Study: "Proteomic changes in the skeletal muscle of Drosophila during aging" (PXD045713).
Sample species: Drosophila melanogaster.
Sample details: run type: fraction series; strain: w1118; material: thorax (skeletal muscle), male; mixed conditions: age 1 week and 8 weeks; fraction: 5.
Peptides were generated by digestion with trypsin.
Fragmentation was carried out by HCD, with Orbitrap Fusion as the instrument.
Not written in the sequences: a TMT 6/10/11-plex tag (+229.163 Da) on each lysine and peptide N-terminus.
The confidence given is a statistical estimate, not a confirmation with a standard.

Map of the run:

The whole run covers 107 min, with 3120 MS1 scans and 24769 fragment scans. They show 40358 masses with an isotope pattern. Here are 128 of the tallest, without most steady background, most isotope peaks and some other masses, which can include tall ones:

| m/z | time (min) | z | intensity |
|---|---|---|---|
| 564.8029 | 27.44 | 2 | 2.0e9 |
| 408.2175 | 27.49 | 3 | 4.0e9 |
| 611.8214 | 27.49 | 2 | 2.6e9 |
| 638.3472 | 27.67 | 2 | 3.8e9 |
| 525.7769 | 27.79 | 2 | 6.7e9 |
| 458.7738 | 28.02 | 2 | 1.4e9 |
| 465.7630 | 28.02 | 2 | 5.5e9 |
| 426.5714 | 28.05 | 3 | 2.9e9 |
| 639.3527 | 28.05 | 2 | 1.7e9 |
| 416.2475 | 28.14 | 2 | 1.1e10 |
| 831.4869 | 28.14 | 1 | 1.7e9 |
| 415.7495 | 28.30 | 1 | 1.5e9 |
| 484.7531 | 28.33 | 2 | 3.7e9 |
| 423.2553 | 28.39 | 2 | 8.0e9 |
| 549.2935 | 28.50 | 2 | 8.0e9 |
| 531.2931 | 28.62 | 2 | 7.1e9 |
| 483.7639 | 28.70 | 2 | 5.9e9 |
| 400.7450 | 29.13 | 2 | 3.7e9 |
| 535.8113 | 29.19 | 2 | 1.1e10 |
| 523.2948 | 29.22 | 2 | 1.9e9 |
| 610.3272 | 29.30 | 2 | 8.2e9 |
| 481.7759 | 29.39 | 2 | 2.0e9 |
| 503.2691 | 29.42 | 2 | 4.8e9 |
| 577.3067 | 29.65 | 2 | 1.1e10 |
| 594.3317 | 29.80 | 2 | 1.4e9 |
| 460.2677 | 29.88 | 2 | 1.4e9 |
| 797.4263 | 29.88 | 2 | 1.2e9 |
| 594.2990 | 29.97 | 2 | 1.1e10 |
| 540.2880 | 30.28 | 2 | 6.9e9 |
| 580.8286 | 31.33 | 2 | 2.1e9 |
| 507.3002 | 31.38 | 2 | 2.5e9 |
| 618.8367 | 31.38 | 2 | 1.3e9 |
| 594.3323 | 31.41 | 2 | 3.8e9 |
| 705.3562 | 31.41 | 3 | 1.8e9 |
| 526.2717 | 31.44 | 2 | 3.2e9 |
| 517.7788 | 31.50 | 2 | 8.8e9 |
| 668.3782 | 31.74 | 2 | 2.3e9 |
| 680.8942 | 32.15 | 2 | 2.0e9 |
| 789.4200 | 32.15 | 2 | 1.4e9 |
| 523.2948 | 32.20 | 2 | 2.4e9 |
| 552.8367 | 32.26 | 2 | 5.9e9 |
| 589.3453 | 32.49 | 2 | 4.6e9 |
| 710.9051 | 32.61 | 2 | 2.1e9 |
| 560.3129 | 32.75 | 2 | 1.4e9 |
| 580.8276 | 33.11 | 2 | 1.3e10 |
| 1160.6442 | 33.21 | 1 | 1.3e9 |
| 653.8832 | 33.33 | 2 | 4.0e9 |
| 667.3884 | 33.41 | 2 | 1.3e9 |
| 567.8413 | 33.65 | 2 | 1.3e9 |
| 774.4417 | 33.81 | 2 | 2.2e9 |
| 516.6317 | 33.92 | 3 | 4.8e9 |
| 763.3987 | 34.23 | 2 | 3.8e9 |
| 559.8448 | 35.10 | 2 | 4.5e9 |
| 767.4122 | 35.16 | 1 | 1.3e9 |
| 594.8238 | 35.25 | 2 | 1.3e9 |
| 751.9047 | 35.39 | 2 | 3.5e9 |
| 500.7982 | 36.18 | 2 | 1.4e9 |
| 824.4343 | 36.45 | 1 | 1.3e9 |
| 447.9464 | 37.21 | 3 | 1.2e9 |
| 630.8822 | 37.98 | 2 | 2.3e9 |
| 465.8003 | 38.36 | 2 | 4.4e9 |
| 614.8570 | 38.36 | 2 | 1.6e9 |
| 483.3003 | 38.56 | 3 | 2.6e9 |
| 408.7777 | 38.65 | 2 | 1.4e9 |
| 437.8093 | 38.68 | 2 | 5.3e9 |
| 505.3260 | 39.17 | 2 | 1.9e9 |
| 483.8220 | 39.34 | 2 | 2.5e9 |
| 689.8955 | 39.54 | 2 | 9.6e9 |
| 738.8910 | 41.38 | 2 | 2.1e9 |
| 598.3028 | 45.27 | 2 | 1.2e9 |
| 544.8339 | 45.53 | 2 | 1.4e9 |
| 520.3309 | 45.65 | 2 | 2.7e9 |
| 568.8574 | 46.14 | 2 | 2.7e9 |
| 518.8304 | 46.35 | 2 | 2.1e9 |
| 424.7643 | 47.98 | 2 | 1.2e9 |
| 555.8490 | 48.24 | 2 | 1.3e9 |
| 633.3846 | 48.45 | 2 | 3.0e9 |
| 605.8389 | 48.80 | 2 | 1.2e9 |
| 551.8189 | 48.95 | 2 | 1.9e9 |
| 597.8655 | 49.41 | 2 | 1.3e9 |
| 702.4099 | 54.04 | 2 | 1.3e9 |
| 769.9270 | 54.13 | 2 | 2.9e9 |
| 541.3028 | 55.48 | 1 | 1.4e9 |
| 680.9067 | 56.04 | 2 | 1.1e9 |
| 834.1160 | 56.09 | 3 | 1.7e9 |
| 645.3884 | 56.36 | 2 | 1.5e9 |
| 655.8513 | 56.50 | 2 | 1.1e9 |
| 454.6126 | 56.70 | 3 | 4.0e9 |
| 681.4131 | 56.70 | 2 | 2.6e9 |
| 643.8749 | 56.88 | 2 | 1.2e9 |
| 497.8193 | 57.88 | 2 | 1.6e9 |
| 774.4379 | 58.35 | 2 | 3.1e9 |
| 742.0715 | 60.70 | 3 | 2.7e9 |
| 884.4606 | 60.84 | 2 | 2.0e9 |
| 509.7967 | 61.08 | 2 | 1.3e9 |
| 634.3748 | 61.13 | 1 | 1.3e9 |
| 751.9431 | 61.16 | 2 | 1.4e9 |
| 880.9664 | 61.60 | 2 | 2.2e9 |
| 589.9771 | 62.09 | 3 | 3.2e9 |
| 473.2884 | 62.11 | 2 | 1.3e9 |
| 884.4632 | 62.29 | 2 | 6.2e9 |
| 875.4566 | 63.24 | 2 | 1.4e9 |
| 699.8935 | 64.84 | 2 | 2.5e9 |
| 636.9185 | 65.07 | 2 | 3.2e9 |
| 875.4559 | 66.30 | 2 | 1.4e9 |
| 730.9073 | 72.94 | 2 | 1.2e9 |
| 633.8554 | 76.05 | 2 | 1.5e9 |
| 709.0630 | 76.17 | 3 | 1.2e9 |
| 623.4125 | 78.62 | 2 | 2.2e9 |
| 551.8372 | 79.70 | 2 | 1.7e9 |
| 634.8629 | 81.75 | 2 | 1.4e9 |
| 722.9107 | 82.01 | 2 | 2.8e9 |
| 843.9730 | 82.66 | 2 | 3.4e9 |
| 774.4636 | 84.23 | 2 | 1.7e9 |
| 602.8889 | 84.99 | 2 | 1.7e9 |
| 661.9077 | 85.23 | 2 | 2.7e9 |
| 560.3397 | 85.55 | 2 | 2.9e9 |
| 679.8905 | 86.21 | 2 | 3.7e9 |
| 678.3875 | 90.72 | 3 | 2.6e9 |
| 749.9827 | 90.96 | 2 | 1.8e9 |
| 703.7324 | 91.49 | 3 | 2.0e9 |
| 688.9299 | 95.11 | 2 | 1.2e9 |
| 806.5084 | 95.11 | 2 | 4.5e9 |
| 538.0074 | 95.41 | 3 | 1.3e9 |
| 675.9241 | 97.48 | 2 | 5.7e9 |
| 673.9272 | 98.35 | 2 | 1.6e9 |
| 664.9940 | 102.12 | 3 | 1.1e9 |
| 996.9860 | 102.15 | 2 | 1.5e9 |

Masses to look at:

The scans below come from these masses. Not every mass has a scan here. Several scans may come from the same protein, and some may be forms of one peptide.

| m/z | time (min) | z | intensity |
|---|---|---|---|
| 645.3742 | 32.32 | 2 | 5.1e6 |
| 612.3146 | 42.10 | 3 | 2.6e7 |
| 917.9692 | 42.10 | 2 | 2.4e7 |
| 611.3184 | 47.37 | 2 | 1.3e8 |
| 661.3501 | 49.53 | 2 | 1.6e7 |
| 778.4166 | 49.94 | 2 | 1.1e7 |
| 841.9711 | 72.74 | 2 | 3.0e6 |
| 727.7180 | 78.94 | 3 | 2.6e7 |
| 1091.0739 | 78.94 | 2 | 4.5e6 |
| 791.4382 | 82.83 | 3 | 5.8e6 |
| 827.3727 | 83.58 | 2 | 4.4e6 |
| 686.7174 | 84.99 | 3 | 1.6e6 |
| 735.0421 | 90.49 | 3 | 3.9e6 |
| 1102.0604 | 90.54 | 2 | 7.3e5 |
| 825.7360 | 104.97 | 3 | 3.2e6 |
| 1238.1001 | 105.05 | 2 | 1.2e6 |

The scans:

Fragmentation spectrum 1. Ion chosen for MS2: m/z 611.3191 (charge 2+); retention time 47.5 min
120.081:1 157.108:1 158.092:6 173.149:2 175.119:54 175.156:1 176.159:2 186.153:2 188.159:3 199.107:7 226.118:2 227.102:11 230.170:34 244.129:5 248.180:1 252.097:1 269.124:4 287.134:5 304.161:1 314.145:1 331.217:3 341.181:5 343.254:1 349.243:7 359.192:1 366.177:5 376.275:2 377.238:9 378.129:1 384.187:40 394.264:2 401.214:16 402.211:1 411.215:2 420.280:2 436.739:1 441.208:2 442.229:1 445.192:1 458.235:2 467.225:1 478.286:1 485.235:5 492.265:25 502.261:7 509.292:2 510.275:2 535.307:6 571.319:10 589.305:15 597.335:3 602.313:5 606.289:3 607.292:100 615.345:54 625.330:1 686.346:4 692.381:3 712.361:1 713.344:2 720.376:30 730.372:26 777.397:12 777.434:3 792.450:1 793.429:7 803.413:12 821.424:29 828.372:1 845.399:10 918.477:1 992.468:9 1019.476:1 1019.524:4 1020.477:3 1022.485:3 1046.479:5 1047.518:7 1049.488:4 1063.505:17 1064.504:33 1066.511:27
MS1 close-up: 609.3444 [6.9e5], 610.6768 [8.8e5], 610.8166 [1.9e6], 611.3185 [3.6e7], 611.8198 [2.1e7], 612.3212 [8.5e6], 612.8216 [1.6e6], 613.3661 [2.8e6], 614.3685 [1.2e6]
Peaks accounted for:
ion	m/z
Imm-F	120.08
y1-H2O	157.11
y1-NH3	158.09
y1	175.12
int TP	199.11
int PE	227.10
tag ion	230.17
y2-NH3	287.13
y2	304.16
a1	349.24
b1	377.24
y3-NH3	384.19
y3	401.21
int DDIT	445.19
y4-NH3	485.24
b2	492.27
y4	502.26
y5-H2O	597.34
precursor-H2O^2	602.31
b3	607.29
y5	615.35
a4	692.38
y6-H2O	712.36
y6-NH3	713.34
b4	720.38
y6	730.37
a5	793.43
b5-H2O	803.41
b5	821.42
y7-NH3	828.37
y7	845.40
b6	918.48
a7	1019.52
b7	1047.52
Call: FDDITPER
Assignment confidence: 99%
Alternatives: none
Source protein: RE10908p (Dmel\CG8613, Q5BIA9)

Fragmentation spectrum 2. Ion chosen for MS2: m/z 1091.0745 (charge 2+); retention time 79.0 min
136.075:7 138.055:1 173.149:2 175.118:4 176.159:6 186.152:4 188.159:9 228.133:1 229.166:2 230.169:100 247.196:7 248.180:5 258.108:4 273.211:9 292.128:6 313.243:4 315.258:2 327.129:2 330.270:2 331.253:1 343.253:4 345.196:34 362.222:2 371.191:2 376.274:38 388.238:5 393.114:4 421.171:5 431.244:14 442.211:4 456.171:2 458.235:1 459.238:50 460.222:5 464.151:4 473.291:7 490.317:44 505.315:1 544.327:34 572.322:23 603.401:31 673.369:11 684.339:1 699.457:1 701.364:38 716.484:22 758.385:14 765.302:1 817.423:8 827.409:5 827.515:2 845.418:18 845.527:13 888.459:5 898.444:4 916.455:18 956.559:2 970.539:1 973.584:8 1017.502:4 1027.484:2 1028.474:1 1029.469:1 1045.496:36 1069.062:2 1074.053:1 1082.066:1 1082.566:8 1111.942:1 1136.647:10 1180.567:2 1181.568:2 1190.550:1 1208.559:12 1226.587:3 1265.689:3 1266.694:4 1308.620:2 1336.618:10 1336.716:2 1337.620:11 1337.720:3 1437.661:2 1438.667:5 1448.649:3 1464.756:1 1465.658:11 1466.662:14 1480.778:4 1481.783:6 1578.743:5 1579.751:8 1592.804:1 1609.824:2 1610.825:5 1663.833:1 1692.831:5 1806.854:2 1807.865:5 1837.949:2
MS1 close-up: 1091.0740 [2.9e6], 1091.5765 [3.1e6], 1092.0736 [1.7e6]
Peaks accounted for:
ion	m/z
Imm-Y	136.08
int NI	228.13
tag ion	230.17
int QE	258.11
int YQ	292.13
b1	345.20
int QEL	371.19
y1	376.27
int EYQ	421.17
a2	431.24
b2-NH3	442.21
b2	459.24
y2-NH3	473.29
y2	490.32
a3	544.33
b3	572.32
y3	603.40
a4	673.37
b4-NH3	684.34
y4-NH3	699.46
b4	701.36
y4	716.48
b5	758.39
a6	817.42
b6-H2O	827.41
y5-H2O	827.52
b6	845.42
y5	845.53
a7	888.46
b7-H2O	898.44
b7	916.46
y6-NH3	956.56
y6	973.58
a8	1017.50
b8-H2O	1027.48
b8-NH3	1028.47
b8-NH3 13C	1029.47
b8	1045.50
precursor-H2O^2	1082.07
precursor-NH3^2	1082.57
y7	1136.65
a9	1180.57
a9 13C	1181.57
b9-H2O	1190.55
b9	1208.56
y8	1265.69
y8 13C	1266.69
a10	1308.62
b10	1336.62
y9	1336.72
b10 13C	1337.62
y9 13C	1337.72
a11	1437.66
b11	1465.66
b11 13C	1466.66
y11	1480.78
y11 13C	1481.78
b12	1578.74
b12 13C	1579.75
y12-NH3	1592.80
y12	1609.82
Call: DNIEGSAEYQELLNK
Assignment confidence: 99%
Alternatives: none
Source protein: Protein ecdysoneless (ecd, Q9W032)

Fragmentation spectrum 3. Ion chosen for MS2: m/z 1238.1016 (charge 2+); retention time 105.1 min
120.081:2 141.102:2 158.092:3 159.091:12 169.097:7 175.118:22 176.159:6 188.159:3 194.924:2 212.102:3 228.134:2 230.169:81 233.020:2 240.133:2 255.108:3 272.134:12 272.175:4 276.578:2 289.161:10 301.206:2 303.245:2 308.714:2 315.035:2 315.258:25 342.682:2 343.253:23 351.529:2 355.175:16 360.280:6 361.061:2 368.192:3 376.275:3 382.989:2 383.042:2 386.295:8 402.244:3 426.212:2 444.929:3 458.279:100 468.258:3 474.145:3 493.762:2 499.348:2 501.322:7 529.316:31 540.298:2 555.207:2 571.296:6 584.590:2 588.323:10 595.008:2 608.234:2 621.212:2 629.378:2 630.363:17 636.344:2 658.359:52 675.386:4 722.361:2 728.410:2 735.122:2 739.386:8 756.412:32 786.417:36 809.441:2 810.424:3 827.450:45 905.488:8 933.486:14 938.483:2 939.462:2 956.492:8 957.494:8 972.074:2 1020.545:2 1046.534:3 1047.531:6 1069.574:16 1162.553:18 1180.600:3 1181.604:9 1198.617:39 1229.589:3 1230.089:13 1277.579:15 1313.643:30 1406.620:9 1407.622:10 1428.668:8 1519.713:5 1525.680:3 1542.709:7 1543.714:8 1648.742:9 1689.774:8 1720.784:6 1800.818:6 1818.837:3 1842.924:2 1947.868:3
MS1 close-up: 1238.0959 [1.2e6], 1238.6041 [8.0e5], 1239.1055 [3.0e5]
Peaks accounted for:
ion	m/z
Imm-F	120.08
int AP-CO	141.10
y1-NH3	158.09
Imm-W	159.09
int AP	169.10
y1	175.12
int LN	228.13
tag ion	230.17
int APA	240.13
y2-NH3	272.13
y2	289.16
a1	315.26
b1	343.25
int PAW	355.18
y3	402.24
int APAW	426.21
b2	458.28
int PAWL	468.26
int NDDE	474.15
a3	501.32
b3	529.32
y4-NH3	571.30
y4	588.32
a4	630.36
b4	658.36
y6-NH3	739.39
y6	756.41
b5	786.42
y7-NH3	810.42
y7	827.45
a6	905.49
b6	933.49
y8-H2O	938.48
y8-NH3	939.46
y8	956.49
y8 13C	957.49
b7	1047.53
y9	1069.57
b8	1162.55
y10-H2O	1180.60
y10	1198.62
precursor-NH3^2	1229.59
b9	1277.58
y11	1313.64
b10	1406.62
b10 13C	1407.62
y12	1428.67
b11	1519.71
y13-NH3	1525.68
y13	1542.71
y13 13C	1543.71
b12	1648.74
y14	1689.77
y15-NH3	1800.82
Call: LDAEQFNDDELEAPAWLNR
Assignment confidence: 99%
Alternatives: none
Source protein: RE66124p (CG13657, Q8SZQ8)

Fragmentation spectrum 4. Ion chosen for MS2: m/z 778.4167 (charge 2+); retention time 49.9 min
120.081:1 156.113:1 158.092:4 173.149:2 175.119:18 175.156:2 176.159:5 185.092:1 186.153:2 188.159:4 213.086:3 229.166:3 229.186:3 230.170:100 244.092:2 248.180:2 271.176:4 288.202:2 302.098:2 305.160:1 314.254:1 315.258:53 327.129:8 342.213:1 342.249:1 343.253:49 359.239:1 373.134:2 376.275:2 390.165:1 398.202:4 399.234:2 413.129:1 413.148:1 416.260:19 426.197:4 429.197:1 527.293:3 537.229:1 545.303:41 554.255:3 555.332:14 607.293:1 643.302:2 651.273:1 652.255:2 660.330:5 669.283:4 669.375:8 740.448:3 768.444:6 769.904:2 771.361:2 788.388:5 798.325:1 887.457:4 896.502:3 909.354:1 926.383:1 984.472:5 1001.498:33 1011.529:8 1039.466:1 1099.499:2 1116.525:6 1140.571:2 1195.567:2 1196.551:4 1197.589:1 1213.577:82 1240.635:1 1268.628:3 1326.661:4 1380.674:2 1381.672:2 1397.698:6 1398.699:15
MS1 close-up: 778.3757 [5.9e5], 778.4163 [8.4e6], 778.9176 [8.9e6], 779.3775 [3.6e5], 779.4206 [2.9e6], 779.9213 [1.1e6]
Peaks accounted for:
ion	m/z
y1-NH3	158.09
y1	175.12
int PD-CO	185.09
int PD	213.09
tag ion	230.17
int QD	244.09
y2-NH3	271.18
y2	288.20
int DEG	302.10
a1	315.26
int PDN	327.13
y3-NH3	342.21
b1	343.25
y3	359.24
int QDE	373.13
y4-NH3	399.23
y4	416.26
int PDNV	426.20
y5-H2O	527.29
y5	545.30
int PDNVQ	554.26
b3	555.33
y11^2	607.29
y6-NH3	643.30
y6	660.33
int PDNVQD	669.28
b4	669.38
a5	740.45
b5	768.44
precursor-NH3^2	769.90
y7-NH3	771.36
y7	788.39
y8	887.46
b6	896.50
y9-NH3	984.47
y9	1001.50
b7	1011.53
y10-NH3	1099.50
y10	1116.53
b8	1140.57
y11-H2O	1195.57
y11-NH3	1196.55
b9	1197.59
y11	1213.58
a10	1240.64
b10	1268.63
Call: IPDNVQDEGALR
Assignment confidence: 99%
Alternatives: none
Source protein: Protein ecdysoneless (ecd, Q9W032)

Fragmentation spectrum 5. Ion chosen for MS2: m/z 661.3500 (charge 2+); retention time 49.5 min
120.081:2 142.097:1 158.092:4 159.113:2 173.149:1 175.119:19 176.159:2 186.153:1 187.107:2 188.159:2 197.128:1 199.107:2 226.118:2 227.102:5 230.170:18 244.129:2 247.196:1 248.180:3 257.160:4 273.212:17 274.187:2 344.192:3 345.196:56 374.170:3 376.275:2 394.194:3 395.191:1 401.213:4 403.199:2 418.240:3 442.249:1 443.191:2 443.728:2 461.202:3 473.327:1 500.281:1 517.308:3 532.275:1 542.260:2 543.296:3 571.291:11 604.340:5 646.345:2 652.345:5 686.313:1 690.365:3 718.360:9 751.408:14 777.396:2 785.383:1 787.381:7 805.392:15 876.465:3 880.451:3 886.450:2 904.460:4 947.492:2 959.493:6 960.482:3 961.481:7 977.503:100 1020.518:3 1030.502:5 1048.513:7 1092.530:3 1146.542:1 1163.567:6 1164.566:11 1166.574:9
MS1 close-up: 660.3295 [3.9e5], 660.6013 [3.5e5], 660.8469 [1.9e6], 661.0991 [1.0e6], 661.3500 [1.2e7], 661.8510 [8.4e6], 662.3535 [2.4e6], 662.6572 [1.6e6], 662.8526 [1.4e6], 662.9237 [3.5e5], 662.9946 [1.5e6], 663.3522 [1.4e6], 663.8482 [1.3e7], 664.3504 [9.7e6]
Peaks accounted for:
ion	m/z
Imm-F	120.08
y1-NH3	158.09
int SV-CO	159.11
y1	175.12
int SV	187.11
int PE-CO	199.11
int SVG-H2O	226.12
int PE	227.10
tag ion	230.17
int SVG	244.13
y2-NH3	257.16
y2	274.19
y3-NH3	344.19
b1	345.20
int PEF	374.17
y4-NH3	401.21
y4	418.24
b2	442.25
int PEFS	461.20
y5-NH3	500.28
y5	517.31
a3	543.30
b3	571.29
y6	604.34
precursor-H2O^2	652.35
a4	690.37
b4	718.36
y7	751.41
a5	777.40
b5-H2O	787.38
b5	805.39
a6	876.47
y8	880.45
b6-H2O	886.45
b6	904.46
y9-H2O	959.49
y9-NH3	960.48
b7	961.48
y9	977.50
a8	1020.52
b8-H2O	1030.50
b8	1048.51
Call: DPEFSVGSVR
Assignment confidence: 99%
Alternatives: none
Source protein: Serine/threonine-protein kinase Genghis Khan (gek, Q9W1B0)

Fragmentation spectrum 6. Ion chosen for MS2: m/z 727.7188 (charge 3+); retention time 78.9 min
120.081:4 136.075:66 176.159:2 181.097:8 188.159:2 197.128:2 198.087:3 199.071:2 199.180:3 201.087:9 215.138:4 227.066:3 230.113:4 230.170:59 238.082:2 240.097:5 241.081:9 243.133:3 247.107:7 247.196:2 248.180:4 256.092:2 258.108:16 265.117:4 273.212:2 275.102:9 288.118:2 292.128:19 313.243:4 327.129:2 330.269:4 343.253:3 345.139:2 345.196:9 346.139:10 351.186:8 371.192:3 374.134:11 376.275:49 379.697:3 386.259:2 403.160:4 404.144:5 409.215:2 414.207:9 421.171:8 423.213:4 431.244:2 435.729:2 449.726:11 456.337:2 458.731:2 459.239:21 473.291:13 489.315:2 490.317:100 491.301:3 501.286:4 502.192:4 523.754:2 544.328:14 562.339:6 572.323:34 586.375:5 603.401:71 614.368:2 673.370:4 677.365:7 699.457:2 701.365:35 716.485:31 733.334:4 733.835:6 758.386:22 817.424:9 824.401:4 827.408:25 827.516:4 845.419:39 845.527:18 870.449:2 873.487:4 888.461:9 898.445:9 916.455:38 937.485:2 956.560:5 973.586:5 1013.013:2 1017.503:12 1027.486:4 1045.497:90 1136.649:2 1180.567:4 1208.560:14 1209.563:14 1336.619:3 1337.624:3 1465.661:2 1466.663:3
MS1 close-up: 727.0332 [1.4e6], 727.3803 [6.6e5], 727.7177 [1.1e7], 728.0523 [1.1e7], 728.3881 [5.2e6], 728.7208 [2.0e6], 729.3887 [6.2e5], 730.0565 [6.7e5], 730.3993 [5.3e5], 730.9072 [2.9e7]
The same neutral mass as scan 2, in a different charge state and at about the same time. The peaks in common include that scan's b11, y1, y2, y3, y4, y5, y6 and y7.
Peaks accounted for:
ion	m/z
Imm-Y	136.08
int AE	201.09
int IE-CO	215.14
int QE-CO	230.11
tag ion	230.17
int QE-H2O	240.10
int IE	243.13
int QE	258.11
int SAE	288.12
int YQ	292.13
int EGSA	345.14
b1	345.20
int QEL	371.19
y1	376.28
int EYQ-H2O	403.16
int EYQ	421.17
a2	431.24
b2	459.24
y2-NH3	473.29
y2	490.32
a3	544.33
b3	572.32
y3-NH3	586.38
y3	603.40
a4	673.37
y4-NH3	699.46
b4	701.37
y4	716.49
b5	758.39
a6	817.42
b6-H2O	827.41
y5-H2O	827.52
b6	845.42
y5	845.53
a7	888.46
b7-H2O	898.45
b7	916.46
y6-NH3	956.56
y6	973.59
a8	1017.50
b8-H2O	1027.49
b8	1045.50
y7	1136.65
a9	1180.57
b9	1208.56
b9 13C	1209.56
b10	1336.62
b10 13C	1337.62
b11	1465.66
b11 13C	1466.66
Call: DNIEGSAEYQELLNK
Assignment confidence: 99%
Alternatives: none
Source protein: Protein ecdysoneless (ecd, Q9W032)

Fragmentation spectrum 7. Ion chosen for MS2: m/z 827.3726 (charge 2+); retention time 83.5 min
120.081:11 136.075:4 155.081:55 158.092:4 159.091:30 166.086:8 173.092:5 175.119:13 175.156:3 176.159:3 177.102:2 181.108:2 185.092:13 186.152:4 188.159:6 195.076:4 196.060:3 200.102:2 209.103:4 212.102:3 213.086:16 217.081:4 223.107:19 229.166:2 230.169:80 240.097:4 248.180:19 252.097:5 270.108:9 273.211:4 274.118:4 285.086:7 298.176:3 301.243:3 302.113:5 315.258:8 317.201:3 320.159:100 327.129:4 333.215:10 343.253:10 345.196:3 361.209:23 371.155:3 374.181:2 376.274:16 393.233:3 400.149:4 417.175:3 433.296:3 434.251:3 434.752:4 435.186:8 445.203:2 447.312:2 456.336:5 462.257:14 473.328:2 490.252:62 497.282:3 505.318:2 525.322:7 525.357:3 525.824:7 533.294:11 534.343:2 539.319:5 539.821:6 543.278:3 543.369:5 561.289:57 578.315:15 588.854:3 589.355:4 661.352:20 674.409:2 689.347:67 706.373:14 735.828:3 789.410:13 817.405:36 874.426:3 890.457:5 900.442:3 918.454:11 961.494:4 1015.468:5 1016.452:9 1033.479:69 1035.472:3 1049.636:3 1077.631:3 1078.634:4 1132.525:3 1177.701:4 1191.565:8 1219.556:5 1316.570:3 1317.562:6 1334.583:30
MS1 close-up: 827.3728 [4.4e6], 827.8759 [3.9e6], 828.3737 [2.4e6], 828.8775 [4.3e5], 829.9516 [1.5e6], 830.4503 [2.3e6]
Peaks accounted for:
ion	m/z
Imm-F	120.08
int PG	155.08
Imm-W	159.09
y1	166.09
int DP-CO	185.09
int AQ	200.10
int DP	213.09
int TD	217.08
y2	223.11
tag ion	230.17
int DPG	270.11
int DW-CO	274.12
int DW	302.11
y3	320.16
a1	333.22
b1	361.21
y4-H2O	417.18
y4	435.19
a2	462.26
b2	490.25
a3	533.29
b3-H2O	543.28
b3	561.29
a4	661.35
b4	689.35
a5	789.41
b5	817.41
a6	890.46
b6-H2O	900.44
b6	918.45
b7-H2O	1015.47
b7-NH3	1016.45
b7	1033.48
a8	1191.57
b8	1219.56
b9-H2O	1316.57
b9-NH3	1317.56
b9	1334.58
Call: MEAQQTDWDPGF
Assignment confidence: 99%
Alternatives: none
Source protein: RE37995p (mIF2, Q8MS23)

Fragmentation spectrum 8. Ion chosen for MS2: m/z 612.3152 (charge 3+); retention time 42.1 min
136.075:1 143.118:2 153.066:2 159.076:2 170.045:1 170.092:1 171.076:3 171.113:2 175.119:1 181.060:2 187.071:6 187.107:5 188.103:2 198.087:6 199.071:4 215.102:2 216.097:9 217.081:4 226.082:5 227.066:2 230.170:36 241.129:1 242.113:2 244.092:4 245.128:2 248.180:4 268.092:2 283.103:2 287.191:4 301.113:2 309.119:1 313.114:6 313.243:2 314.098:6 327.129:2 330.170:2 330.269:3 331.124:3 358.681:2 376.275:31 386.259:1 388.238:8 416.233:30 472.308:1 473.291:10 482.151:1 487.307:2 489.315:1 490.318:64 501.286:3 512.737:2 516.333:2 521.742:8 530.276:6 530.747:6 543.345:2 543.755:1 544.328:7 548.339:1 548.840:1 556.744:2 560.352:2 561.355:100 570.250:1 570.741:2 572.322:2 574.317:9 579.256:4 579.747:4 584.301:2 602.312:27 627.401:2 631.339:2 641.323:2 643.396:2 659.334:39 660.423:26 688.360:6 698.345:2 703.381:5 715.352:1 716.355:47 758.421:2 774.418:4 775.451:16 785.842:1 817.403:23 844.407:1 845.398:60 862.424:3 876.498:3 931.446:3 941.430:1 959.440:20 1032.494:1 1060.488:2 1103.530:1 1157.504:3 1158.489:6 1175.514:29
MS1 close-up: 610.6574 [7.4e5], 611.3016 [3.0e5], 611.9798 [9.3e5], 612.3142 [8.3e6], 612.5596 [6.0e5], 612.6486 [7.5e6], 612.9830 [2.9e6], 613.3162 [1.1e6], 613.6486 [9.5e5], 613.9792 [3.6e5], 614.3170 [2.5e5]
Peaks accounted for:
ion	m/z
int VA-CO	143.12
int GE-CO	159.08
int VA	171.11
int GE	187.07
int DV-CO	187.11
int NT-CO	188.10
int NT-H2O	198.09
int TD-H2O	199.07
int DV	215.10
int NT	216.10
int TD	217.08
int EN-H2O	226.08
tag ion	230.17
int EN	244.09
int GEN-H2O	283.10
b1	287.19
int GEN	301.11
int NTD-H2O	313.11
int NTD	331.12
y1	376.28
a2	388.24
b2	416.23
y2-H2O	472.31
y2-NH3	473.29
y2	490.32
y3-H2O	543.35
y3-NH3	544.33
y3	561.36
a3	574.32
b3-H2O	584.30
b3	602.31
a4	631.34
b4-H2O	641.32
y4-NH3	643.40
b4	659.33
y4	660.42
a5	688.36
b5-H2O	698.35
b5	716.36
y5-NH3	758.42
y5	775.45
a6	817.40
b6	845.40
y6	876.50
a7	931.45
b7-H2O	941.43
b7	959.44
a8	1032.49
b8	1060.49
b9-H2O	1157.50
b9-NH3	1158.49
b9	1175.51
Call: GEWGGENTDVANK
Assignment confidence: 99%
Alternatives: none
Source protein: J domain-containing protein (jdp, Q9TVP3)

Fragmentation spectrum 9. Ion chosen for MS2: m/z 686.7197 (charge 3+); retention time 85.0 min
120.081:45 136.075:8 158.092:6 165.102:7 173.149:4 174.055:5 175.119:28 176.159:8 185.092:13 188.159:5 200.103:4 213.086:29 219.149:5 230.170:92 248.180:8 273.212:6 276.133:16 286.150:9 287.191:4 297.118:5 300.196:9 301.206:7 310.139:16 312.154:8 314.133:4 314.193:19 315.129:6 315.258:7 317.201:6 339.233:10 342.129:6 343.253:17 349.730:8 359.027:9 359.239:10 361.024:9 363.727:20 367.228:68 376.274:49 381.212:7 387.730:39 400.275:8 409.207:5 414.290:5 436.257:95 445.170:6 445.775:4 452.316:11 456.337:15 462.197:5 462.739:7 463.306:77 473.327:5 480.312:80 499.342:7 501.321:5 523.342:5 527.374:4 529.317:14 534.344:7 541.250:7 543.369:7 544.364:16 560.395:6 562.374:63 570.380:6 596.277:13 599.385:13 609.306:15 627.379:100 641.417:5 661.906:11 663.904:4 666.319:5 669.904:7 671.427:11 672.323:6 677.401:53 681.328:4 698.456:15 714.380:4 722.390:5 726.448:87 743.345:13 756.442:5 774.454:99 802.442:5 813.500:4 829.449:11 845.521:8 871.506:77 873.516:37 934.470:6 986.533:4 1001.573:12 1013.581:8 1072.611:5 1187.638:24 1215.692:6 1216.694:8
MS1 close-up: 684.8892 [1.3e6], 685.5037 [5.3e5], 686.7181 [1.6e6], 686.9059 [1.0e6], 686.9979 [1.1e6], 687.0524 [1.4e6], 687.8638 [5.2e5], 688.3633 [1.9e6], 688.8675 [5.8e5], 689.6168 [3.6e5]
Peaks accounted for:
ion	m/z
Imm-F	120.08
int DP-CO	185.09
int QA	200.10
int DP	213.09
tag ion	230.17
int FQ	276.13
int DPP	310.14
int PDV	312.15
b3^2	314.19
int QAD	315.13
a1	339.23
b4^2	363.73
b1	367.23
y1	376.27
y5^2	387.73
int PPDV	409.21
y6^2	436.26
a2	452.32
int FQAD	462.20
y2	463.31
b2	480.31
y3-H2O	544.36
y3	562.37
a3	599.39
b3	627.38
y4	677.40
a4	698.46
b4	726.45
y5-H2O	756.44
y5	774.45
a5	845.52
y6	871.51
b5	873.52
y7	986.53
b6	1001.57
b7	1072.61
b8	1187.64
Call: HIFVFQADPPDVSK
Assignment confidence: 99%
Alternatives: none
Source protein: Histone chaperone asf1 (asf1, Q9V464)

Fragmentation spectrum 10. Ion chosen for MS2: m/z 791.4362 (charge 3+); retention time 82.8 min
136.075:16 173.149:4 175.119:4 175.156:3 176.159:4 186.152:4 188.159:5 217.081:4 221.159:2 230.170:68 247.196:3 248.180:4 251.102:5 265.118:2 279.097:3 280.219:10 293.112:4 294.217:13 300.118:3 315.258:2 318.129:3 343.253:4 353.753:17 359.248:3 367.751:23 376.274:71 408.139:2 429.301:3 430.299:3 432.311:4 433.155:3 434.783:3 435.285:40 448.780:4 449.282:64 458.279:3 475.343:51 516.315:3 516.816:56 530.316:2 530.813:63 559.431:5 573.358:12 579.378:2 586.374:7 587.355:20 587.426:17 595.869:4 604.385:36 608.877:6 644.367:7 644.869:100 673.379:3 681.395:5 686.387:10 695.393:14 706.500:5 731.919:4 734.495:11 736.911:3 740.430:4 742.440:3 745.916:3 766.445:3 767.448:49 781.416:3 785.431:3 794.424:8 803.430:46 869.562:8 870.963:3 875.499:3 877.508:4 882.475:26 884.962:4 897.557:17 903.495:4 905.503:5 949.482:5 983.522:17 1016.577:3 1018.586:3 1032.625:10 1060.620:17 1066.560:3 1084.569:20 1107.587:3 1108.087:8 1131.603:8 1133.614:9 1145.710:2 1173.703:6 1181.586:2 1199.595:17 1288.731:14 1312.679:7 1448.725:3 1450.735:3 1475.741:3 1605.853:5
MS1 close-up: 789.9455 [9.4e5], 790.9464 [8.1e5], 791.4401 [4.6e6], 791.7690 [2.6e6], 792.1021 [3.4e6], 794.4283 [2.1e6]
Peaks accounted for:
ion	m/z
Imm-Y	136.08
int DT	217.08
tag ion	230.17
int DY-CO	251.10
int YE-CO	265.12
int DY	279.10
int YE	293.11
b1^2	294.22
int DTT-H2O	300.12
int DTT	318.13
y1-NH3	359.25
b2^2	367.75
y1	376.27
int DYE	408.14
int DTTD	433.16
b3^2	449.28
y2	475.34
b4^2	530.81
a1	559.43
y3-H2O	586.37
b5^2	587.36
b1	587.43
y3	604.39
b6^2	644.87
b7-H2O^2	686.39
b7^2	695.39
a2	706.50
b2	734.50
b8-H2O^2	736.91
b8^2	745.92
y4	767.45
precursor-H2O^3	785.43
b9-H2O^2	794.42
b9^2	803.43
a3	869.56
y5	882.48
b10^2	884.96
b3	897.56
b11^2	949.48
y6	983.52
a4	1032.63
b4	1060.62
y7-H2O	1066.56
y7	1084.57
a5	1145.71
b5	1173.70
y8-H2O	1181.59
y8	1199.60
b6	1288.73
y9	1312.68
y10	1475.74
b9	1605.85
Call: KFYYIDTTDYEVK
Assignment confidence: 99%
Alternatives: none
Source protein: Regucalcin (regucalcin-RD, C6TP78)

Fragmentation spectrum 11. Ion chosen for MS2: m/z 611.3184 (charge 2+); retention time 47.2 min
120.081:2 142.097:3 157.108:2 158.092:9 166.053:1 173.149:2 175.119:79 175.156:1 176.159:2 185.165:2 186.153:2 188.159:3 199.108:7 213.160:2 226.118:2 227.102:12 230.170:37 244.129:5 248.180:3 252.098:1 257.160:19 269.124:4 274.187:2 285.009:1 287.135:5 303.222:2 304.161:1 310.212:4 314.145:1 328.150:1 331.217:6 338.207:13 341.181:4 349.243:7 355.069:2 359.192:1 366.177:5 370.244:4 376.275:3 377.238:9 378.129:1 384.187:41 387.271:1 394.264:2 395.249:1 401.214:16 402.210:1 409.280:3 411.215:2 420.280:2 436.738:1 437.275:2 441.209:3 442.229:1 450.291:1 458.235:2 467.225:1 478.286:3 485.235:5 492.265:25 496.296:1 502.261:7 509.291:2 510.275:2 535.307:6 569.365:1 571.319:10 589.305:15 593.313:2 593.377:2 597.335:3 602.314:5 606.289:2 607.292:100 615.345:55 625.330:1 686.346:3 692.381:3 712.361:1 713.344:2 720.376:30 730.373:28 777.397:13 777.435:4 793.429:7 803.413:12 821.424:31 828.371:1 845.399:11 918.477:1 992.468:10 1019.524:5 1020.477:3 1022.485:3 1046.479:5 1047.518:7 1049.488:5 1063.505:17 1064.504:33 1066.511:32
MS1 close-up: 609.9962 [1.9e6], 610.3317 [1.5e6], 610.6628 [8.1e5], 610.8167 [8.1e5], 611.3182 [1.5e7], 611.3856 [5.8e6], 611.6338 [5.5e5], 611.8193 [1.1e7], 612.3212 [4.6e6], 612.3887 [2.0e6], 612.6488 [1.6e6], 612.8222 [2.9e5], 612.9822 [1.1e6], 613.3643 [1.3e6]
The same precursor as scan 1 and at about the same time. Recurring here: that scan's b7, y1, y2, y3, y4, y5, y6 and y7.
Peaks accounted for:
ion	m/z
Imm-F	120.08
y1-H2O	157.11
y1-NH3	158.09
y1	175.12
int TP	199.11
int PE	227.10
tag ion	230.17
y2-NH3	287.14
y2	304.16
int TPE	328.15
a1	349.24
b1	377.24
y3-NH3	384.19
y3	401.21
y4-NH3	485.24
b2	492.27
y4	502.26
y5-H2O	597.34
precursor-H2O^2	602.31
b3	607.29
y5	615.35
a4	692.38
y6-H2O	712.36
y6-NH3	713.34
b4	720.38
y6	730.37
a5	793.43
b5-H2O	803.41
b5	821.42
y7-NH3	828.37
y7	845.40
b6	918.48
a7	1019.52
b7	1047.52
Call: FDDITPER
Assignment confidence: 99%
Alternatives: none
Source protein: RE10908p (Dmel\CG8613, Q5BIA9)

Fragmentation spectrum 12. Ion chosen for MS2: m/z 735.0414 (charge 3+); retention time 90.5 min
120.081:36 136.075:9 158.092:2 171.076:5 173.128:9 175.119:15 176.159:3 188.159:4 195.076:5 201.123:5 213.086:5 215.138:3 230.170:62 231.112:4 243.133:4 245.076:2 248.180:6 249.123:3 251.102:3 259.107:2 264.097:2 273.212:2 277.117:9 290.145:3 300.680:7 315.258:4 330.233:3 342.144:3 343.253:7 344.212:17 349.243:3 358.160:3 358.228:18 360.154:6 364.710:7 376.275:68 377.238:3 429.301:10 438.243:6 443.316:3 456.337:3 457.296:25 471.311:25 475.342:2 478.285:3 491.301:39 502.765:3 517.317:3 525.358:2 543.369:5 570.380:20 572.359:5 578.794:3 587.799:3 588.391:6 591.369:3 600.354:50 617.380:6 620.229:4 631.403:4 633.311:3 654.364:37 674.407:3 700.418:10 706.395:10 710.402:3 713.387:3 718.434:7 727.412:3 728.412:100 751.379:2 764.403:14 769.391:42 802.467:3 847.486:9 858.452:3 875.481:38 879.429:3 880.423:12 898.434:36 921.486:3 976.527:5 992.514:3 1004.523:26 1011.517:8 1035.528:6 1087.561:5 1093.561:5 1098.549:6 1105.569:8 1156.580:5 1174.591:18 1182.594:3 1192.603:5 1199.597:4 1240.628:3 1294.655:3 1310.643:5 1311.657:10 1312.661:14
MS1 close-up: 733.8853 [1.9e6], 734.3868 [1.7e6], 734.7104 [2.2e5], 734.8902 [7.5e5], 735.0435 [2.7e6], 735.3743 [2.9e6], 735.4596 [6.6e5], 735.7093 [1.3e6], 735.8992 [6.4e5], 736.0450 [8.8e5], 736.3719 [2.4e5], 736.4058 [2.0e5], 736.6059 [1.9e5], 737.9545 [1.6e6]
Peaks accounted for:
ion	m/z
Imm-F	120.08
Imm-Y	136.08
int SL-CO	173.13
int SL	201.12
int LE-CO	215.14
tag ion	230.17
int LE	243.13
int ED	245.08
int FE-CO	249.12
int FE-H2O	259.11
int FE	277.12
a1	330.23
int LED	358.16
b1	358.23
y1	376.28
a2	443.32
b2	471.31
y2	491.30
a3	572.36
b3	600.35
y3	654.36
a4	700.42
b4-H2O	710.40
b4	728.41
y4-H2O	751.38
y4	769.39
a5	847.49
b5-NH3	858.45
b5	875.48
y5-H2O	880.42
y5	898.43
a6	976.53
b6	1004.52
y6	1011.52
b7-H2O	1087.56
y7	1098.55
b7	1105.57
b8-H2O	1174.59
b8	1192.60
y8	1199.60
Call: QLEQFETSLEDYDK
Assignment confidence: 99%
Alternatives: none
Source protein: Autophagy-related protein 13 homolog (Atg13, Q9VHR6)
Likely interfering peptide: FTLDTNNFIR (2+, m/z 735.40): y1 175.12, b2 478.29, b3 591.37, b4 706.40, y6 764.40, y7 879.43, b6 921.49, y8 992.51, b7 1035.53, y9 1093.56, b8 1182.59

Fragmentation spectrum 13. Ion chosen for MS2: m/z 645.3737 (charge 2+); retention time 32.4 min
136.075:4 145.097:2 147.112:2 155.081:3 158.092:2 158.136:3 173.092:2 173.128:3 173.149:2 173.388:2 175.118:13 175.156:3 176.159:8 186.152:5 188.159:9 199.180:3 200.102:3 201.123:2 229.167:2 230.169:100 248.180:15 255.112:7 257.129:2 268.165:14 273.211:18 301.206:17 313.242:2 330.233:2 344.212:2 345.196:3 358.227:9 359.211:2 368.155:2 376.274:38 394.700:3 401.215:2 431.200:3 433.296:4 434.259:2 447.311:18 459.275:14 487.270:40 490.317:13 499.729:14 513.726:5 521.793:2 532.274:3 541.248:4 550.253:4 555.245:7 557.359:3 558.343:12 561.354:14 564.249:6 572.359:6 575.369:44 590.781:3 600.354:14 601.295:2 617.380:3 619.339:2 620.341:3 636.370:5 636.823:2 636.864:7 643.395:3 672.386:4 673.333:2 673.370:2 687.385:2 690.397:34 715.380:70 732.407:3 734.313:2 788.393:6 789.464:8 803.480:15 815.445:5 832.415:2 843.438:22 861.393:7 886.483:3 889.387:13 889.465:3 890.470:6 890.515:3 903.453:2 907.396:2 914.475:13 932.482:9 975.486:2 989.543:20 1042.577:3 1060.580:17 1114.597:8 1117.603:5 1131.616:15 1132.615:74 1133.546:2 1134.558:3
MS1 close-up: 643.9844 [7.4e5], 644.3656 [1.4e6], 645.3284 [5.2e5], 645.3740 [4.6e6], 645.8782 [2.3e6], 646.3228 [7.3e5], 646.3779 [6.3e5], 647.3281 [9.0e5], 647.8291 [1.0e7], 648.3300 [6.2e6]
Peaks accounted for:
ion	m/z
int QA	200.10
tag ion	230.17
a1	273.21
b1	301.21
a2	330.23
b2	358.23
y1	376.27
y2	447.31
a3	459.28
b3	487.27
y3-H2O	557.36
y3-NH3	558.34
a4	572.36
y3	575.37
b4	600.35
precursor-H2O^2	636.37
precursor-NH3^2	636.86
y4-H2O	672.39
y4-NH3	673.37
a5	687.39
y4	690.40
b5	715.38
y5	803.48
a6	815.45
b6	843.44
a7	886.48
b7	914.48
y7	989.54
Call: AGEIDQAK
Assignment confidence: 99%
Alternatives: none
Source protein: Coiled-coil and C2 domain-containing protein 1-like (l(2)gd1, Q9VKJ9)

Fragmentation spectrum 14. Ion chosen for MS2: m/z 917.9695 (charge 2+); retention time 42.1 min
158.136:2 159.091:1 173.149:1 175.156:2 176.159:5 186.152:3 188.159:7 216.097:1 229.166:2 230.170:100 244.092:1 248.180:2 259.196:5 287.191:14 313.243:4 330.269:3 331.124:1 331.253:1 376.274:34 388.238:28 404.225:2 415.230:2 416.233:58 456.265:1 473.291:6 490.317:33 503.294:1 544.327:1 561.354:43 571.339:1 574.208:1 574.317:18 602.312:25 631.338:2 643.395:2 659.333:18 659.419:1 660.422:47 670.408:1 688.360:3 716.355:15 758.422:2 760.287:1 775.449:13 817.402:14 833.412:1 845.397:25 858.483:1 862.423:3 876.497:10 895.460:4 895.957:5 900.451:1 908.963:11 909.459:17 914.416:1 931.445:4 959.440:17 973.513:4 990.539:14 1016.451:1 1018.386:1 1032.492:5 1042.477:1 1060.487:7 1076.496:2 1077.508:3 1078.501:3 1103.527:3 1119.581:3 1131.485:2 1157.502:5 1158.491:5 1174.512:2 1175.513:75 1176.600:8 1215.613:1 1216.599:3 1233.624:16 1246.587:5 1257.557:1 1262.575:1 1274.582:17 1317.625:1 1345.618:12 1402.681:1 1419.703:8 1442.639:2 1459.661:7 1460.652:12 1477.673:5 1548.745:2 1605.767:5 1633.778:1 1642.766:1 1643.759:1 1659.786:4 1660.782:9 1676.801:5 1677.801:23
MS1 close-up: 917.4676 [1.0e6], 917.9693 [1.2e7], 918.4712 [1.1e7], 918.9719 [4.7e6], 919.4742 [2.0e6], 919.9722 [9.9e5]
The same neutral mass as scan 8, at another charge and at about the same time. Recurring here: scan 8's b8, b9, y1, y2, y3, y4, y5 and y6.
Peaks accounted for:
ion	m/z
Imm-W	159.09
int NT	216.10
tag ion	230.17
int EN	244.09
a1	259.20
b1	287.19
int NTD	331.12
y1	376.27
a2	388.24
b2	416.23
y2-NH3	473.29
y2	490.32
y3-NH3	544.33
y3	561.35
a3	574.32
b3	602.31
a4	631.34
y4-NH3	643.40
b4	659.33
y4	660.42
a5	688.36
b5	716.36
y5-NH3	758.42
y5	775.45
a6	817.40
b6	845.40
y6-H2O	858.48
y6	876.50
precursor-H2O^2	908.96
precursor-NH3^2	909.46
a7	931.45
b7	959.44
y7-NH3	973.51
y7	990.54
a8	1032.49
b8-H2O	1042.48
b8	1060.49
y8	1119.58
b9-H2O	1157.50
b9-NH3	1158.49
b9	1175.51
y9	1176.60
y10-H2O	1215.61
y10-NH3	1216.60
y10	1233.62
a10	1246.59
b10-NH3	1257.56
b10	1274.58
a11	1317.63
b11	1345.62
y11-NH3	1402.68
y11	1419.70
b12-NH3	1442.64
b12	1459.66
b12 13C	1460.65
y12	1548.75
Call: GEWGGENTDVANK
Assignment confidence: 99%
Alternatives: none
Source protein: J domain-containing protein (jdp, Q9TVP3)

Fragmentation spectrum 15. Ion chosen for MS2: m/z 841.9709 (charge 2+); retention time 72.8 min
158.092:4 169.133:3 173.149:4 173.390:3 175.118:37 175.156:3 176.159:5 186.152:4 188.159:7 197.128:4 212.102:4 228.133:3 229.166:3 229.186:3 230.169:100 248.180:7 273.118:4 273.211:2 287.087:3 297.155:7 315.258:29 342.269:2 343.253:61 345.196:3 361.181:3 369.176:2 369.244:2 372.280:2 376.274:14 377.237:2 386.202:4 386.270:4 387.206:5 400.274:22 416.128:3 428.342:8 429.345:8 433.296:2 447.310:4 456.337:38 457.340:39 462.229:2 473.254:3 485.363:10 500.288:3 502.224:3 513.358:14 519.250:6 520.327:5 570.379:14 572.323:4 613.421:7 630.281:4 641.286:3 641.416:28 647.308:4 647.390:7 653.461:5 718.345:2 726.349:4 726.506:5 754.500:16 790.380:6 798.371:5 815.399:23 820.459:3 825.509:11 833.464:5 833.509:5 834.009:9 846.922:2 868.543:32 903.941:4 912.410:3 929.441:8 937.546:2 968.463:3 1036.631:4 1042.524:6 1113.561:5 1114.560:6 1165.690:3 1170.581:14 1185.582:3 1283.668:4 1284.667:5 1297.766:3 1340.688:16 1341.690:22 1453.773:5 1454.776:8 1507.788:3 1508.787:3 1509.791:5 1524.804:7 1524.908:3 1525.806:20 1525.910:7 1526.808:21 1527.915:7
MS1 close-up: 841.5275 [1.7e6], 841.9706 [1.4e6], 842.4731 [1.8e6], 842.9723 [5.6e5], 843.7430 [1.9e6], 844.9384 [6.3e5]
Peaks accounted for:
ion	m/z
y1-NH3	158.09
y1	175.12
int NP	212.10
int LN	228.13
tag ion	230.17
y2-NH3	273.12
int PAQ	297.16
a1	315.26
b1	343.25
y3	361.18
a2	372.28
b2	400.27
y4	462.23
a3	485.36
y5-NH3	502.22
b3	513.36
y5	519.25
b4	570.38
a5	613.42
y6-NH3	630.28
b5	641.42
y6	647.31
y7	718.35
a6	726.51
b6	754.50
y8-NH3	798.37
y8	815.40
precursor-NH3^2	833.46
b7	868.54
y9-NH3	912.41
y9	929.44
b9	1036.63
y10	1042.52
y11	1113.56
y11 13C	1114.56
y12	1170.58
y13	1283.67
y13 13C	1284.67
y14	1340.69
y14 13C	1341.69
Call: LGLGALNPAQGTADR
Assignment confidence: 99%
Alternatives: none
Source protein: Autophagy-related protein 13 homolog (Atg13, Q9VHR6)

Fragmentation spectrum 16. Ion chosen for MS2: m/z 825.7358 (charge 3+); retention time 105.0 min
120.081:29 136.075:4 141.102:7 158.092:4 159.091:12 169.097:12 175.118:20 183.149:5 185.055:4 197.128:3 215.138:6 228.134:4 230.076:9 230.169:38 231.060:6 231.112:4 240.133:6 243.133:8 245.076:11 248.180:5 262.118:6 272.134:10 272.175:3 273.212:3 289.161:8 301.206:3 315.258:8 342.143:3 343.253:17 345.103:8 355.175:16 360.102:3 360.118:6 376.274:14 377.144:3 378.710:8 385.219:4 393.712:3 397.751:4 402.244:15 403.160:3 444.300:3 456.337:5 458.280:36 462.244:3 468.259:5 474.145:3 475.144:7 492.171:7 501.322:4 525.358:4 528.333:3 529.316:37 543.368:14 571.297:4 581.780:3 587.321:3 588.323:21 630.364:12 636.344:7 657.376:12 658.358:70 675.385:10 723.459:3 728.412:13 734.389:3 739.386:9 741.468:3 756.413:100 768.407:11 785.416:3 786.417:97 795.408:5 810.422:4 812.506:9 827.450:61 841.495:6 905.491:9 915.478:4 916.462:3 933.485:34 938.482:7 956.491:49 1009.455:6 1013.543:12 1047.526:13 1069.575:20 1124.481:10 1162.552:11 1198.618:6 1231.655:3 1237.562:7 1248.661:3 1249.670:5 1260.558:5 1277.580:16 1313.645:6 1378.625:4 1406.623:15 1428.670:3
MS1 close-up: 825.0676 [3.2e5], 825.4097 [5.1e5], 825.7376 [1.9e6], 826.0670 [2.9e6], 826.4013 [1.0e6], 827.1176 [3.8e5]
Same neutral mass as scan 3, at another charge and at about the same time. Recurring here: scan 3's y4, y6, y7, y8, y9, y10, y11 and y12.
Peaks accounted for:
ion	m/z
Imm-F	120.08
int AP-CO	141.10
y1-NH3	158.09
Imm-W	159.09
int AP	169.10
y1	175.12
int EL-CO	215.14
int LN	228.13
int ND	230.08
tag ion	230.17
int DD	231.06
int APA	240.13
int EL	243.13
int DE	245.08
int FN	262.12
y2-NH3	272.13
y2	289.16
a1	315.26
b1	343.25
int NDD	345.10
int PAW	355.18
int DDE	360.10
int FND	377.14
y6^2	378.71
y3-NH3	385.22
y3	402.24
b2	458.28
int PAWL	468.26
int NDDE	474.15
int FNDD	492.17
a3	501.32
b3	529.32
y4-NH3	571.30
y4	588.32
a4	630.36
b4	658.36
y6-NH3	739.39
y6	756.41
b5-H2O	768.41
b5	786.42
y7-NH3	810.42
y7	827.45
a6	905.49
b6-H2O	915.48
b6-NH3	916.46
b6	933.49
y8-H2O	938.48
y8	956.49
y17^2	1009.46
b7	1047.53
y9	1069.58
b8	1162.55
y10	1198.62
b9-NH3	1260.56
b9	1277.58
y11	1313.65
a10	1378.63
b10	1406.62
y12	1428.67
Call: LDAEQFNDDELEAPAWLNR
Assignment confidence: 99%
Alternatives: none
Source protein: RE66124p (CG13657, Q8SZQ8)

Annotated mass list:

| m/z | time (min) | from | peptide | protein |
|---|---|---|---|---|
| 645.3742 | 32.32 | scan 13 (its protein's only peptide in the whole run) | AGEIDQAK | l(2)gd1 (rests on one peptide) |
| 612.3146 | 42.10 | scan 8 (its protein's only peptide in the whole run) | GEWGGENTDVANK | jdp (rests on one peptide) |
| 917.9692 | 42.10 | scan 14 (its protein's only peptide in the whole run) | GEWGGENTDVANK | jdp (rests on one peptide) |
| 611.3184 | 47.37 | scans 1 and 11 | FDDITPER | RE10908p (Q5BIA9) |
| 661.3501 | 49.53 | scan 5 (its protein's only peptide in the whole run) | DPEFSVGSVR | gek (rests on one peptide) |
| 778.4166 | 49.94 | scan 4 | IPDNVQDEGALR | ecd |
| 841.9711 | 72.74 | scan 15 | LGLGALNPAQGTADR | Atg13 |
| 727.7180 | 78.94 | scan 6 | DNIEGSAEYQELLNK | ecd |
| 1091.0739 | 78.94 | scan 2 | DNIEGSAEYQELLNK | ecd |
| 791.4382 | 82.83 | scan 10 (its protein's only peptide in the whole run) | KFYYIDTTDYEVK | regucalcin-RD (rests on one peptide) |
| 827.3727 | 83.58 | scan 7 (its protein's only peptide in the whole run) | MEAQQTDWDPGF | mIF2 (rests on one peptide) |
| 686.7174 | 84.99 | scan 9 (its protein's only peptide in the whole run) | HIFVFQADPPDVSK | asf1 (rests on one peptide) |
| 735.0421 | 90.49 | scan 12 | QLEQFETSLEDYDK | Atg13 |
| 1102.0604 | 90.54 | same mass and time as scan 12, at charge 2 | QLEQFETSLEDYDK | Atg13 |
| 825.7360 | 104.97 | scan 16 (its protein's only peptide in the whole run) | LDAEQFNDDELEAPAWLNR | RE66124p (Q8SZQ8) (rests on one peptide) |
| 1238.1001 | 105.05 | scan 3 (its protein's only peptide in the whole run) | LDAEQFNDDELEAPAWLNR | RE66124p (Q8SZQ8) (rests on one peptide) |

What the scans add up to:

- Scans 2, 4 and 6: 2 peptides of Protein ecdysoneless (ecd, Q9W032). These scans cover residues 26-37 and 368-382 of its 684 residues.
- Scans 12 and 15: 2 peptides of Autophagy-related protein 13 homolog (Atg13, Q9VHR6). These scans cover residues 255-269 and 485-498 of its 523 residues.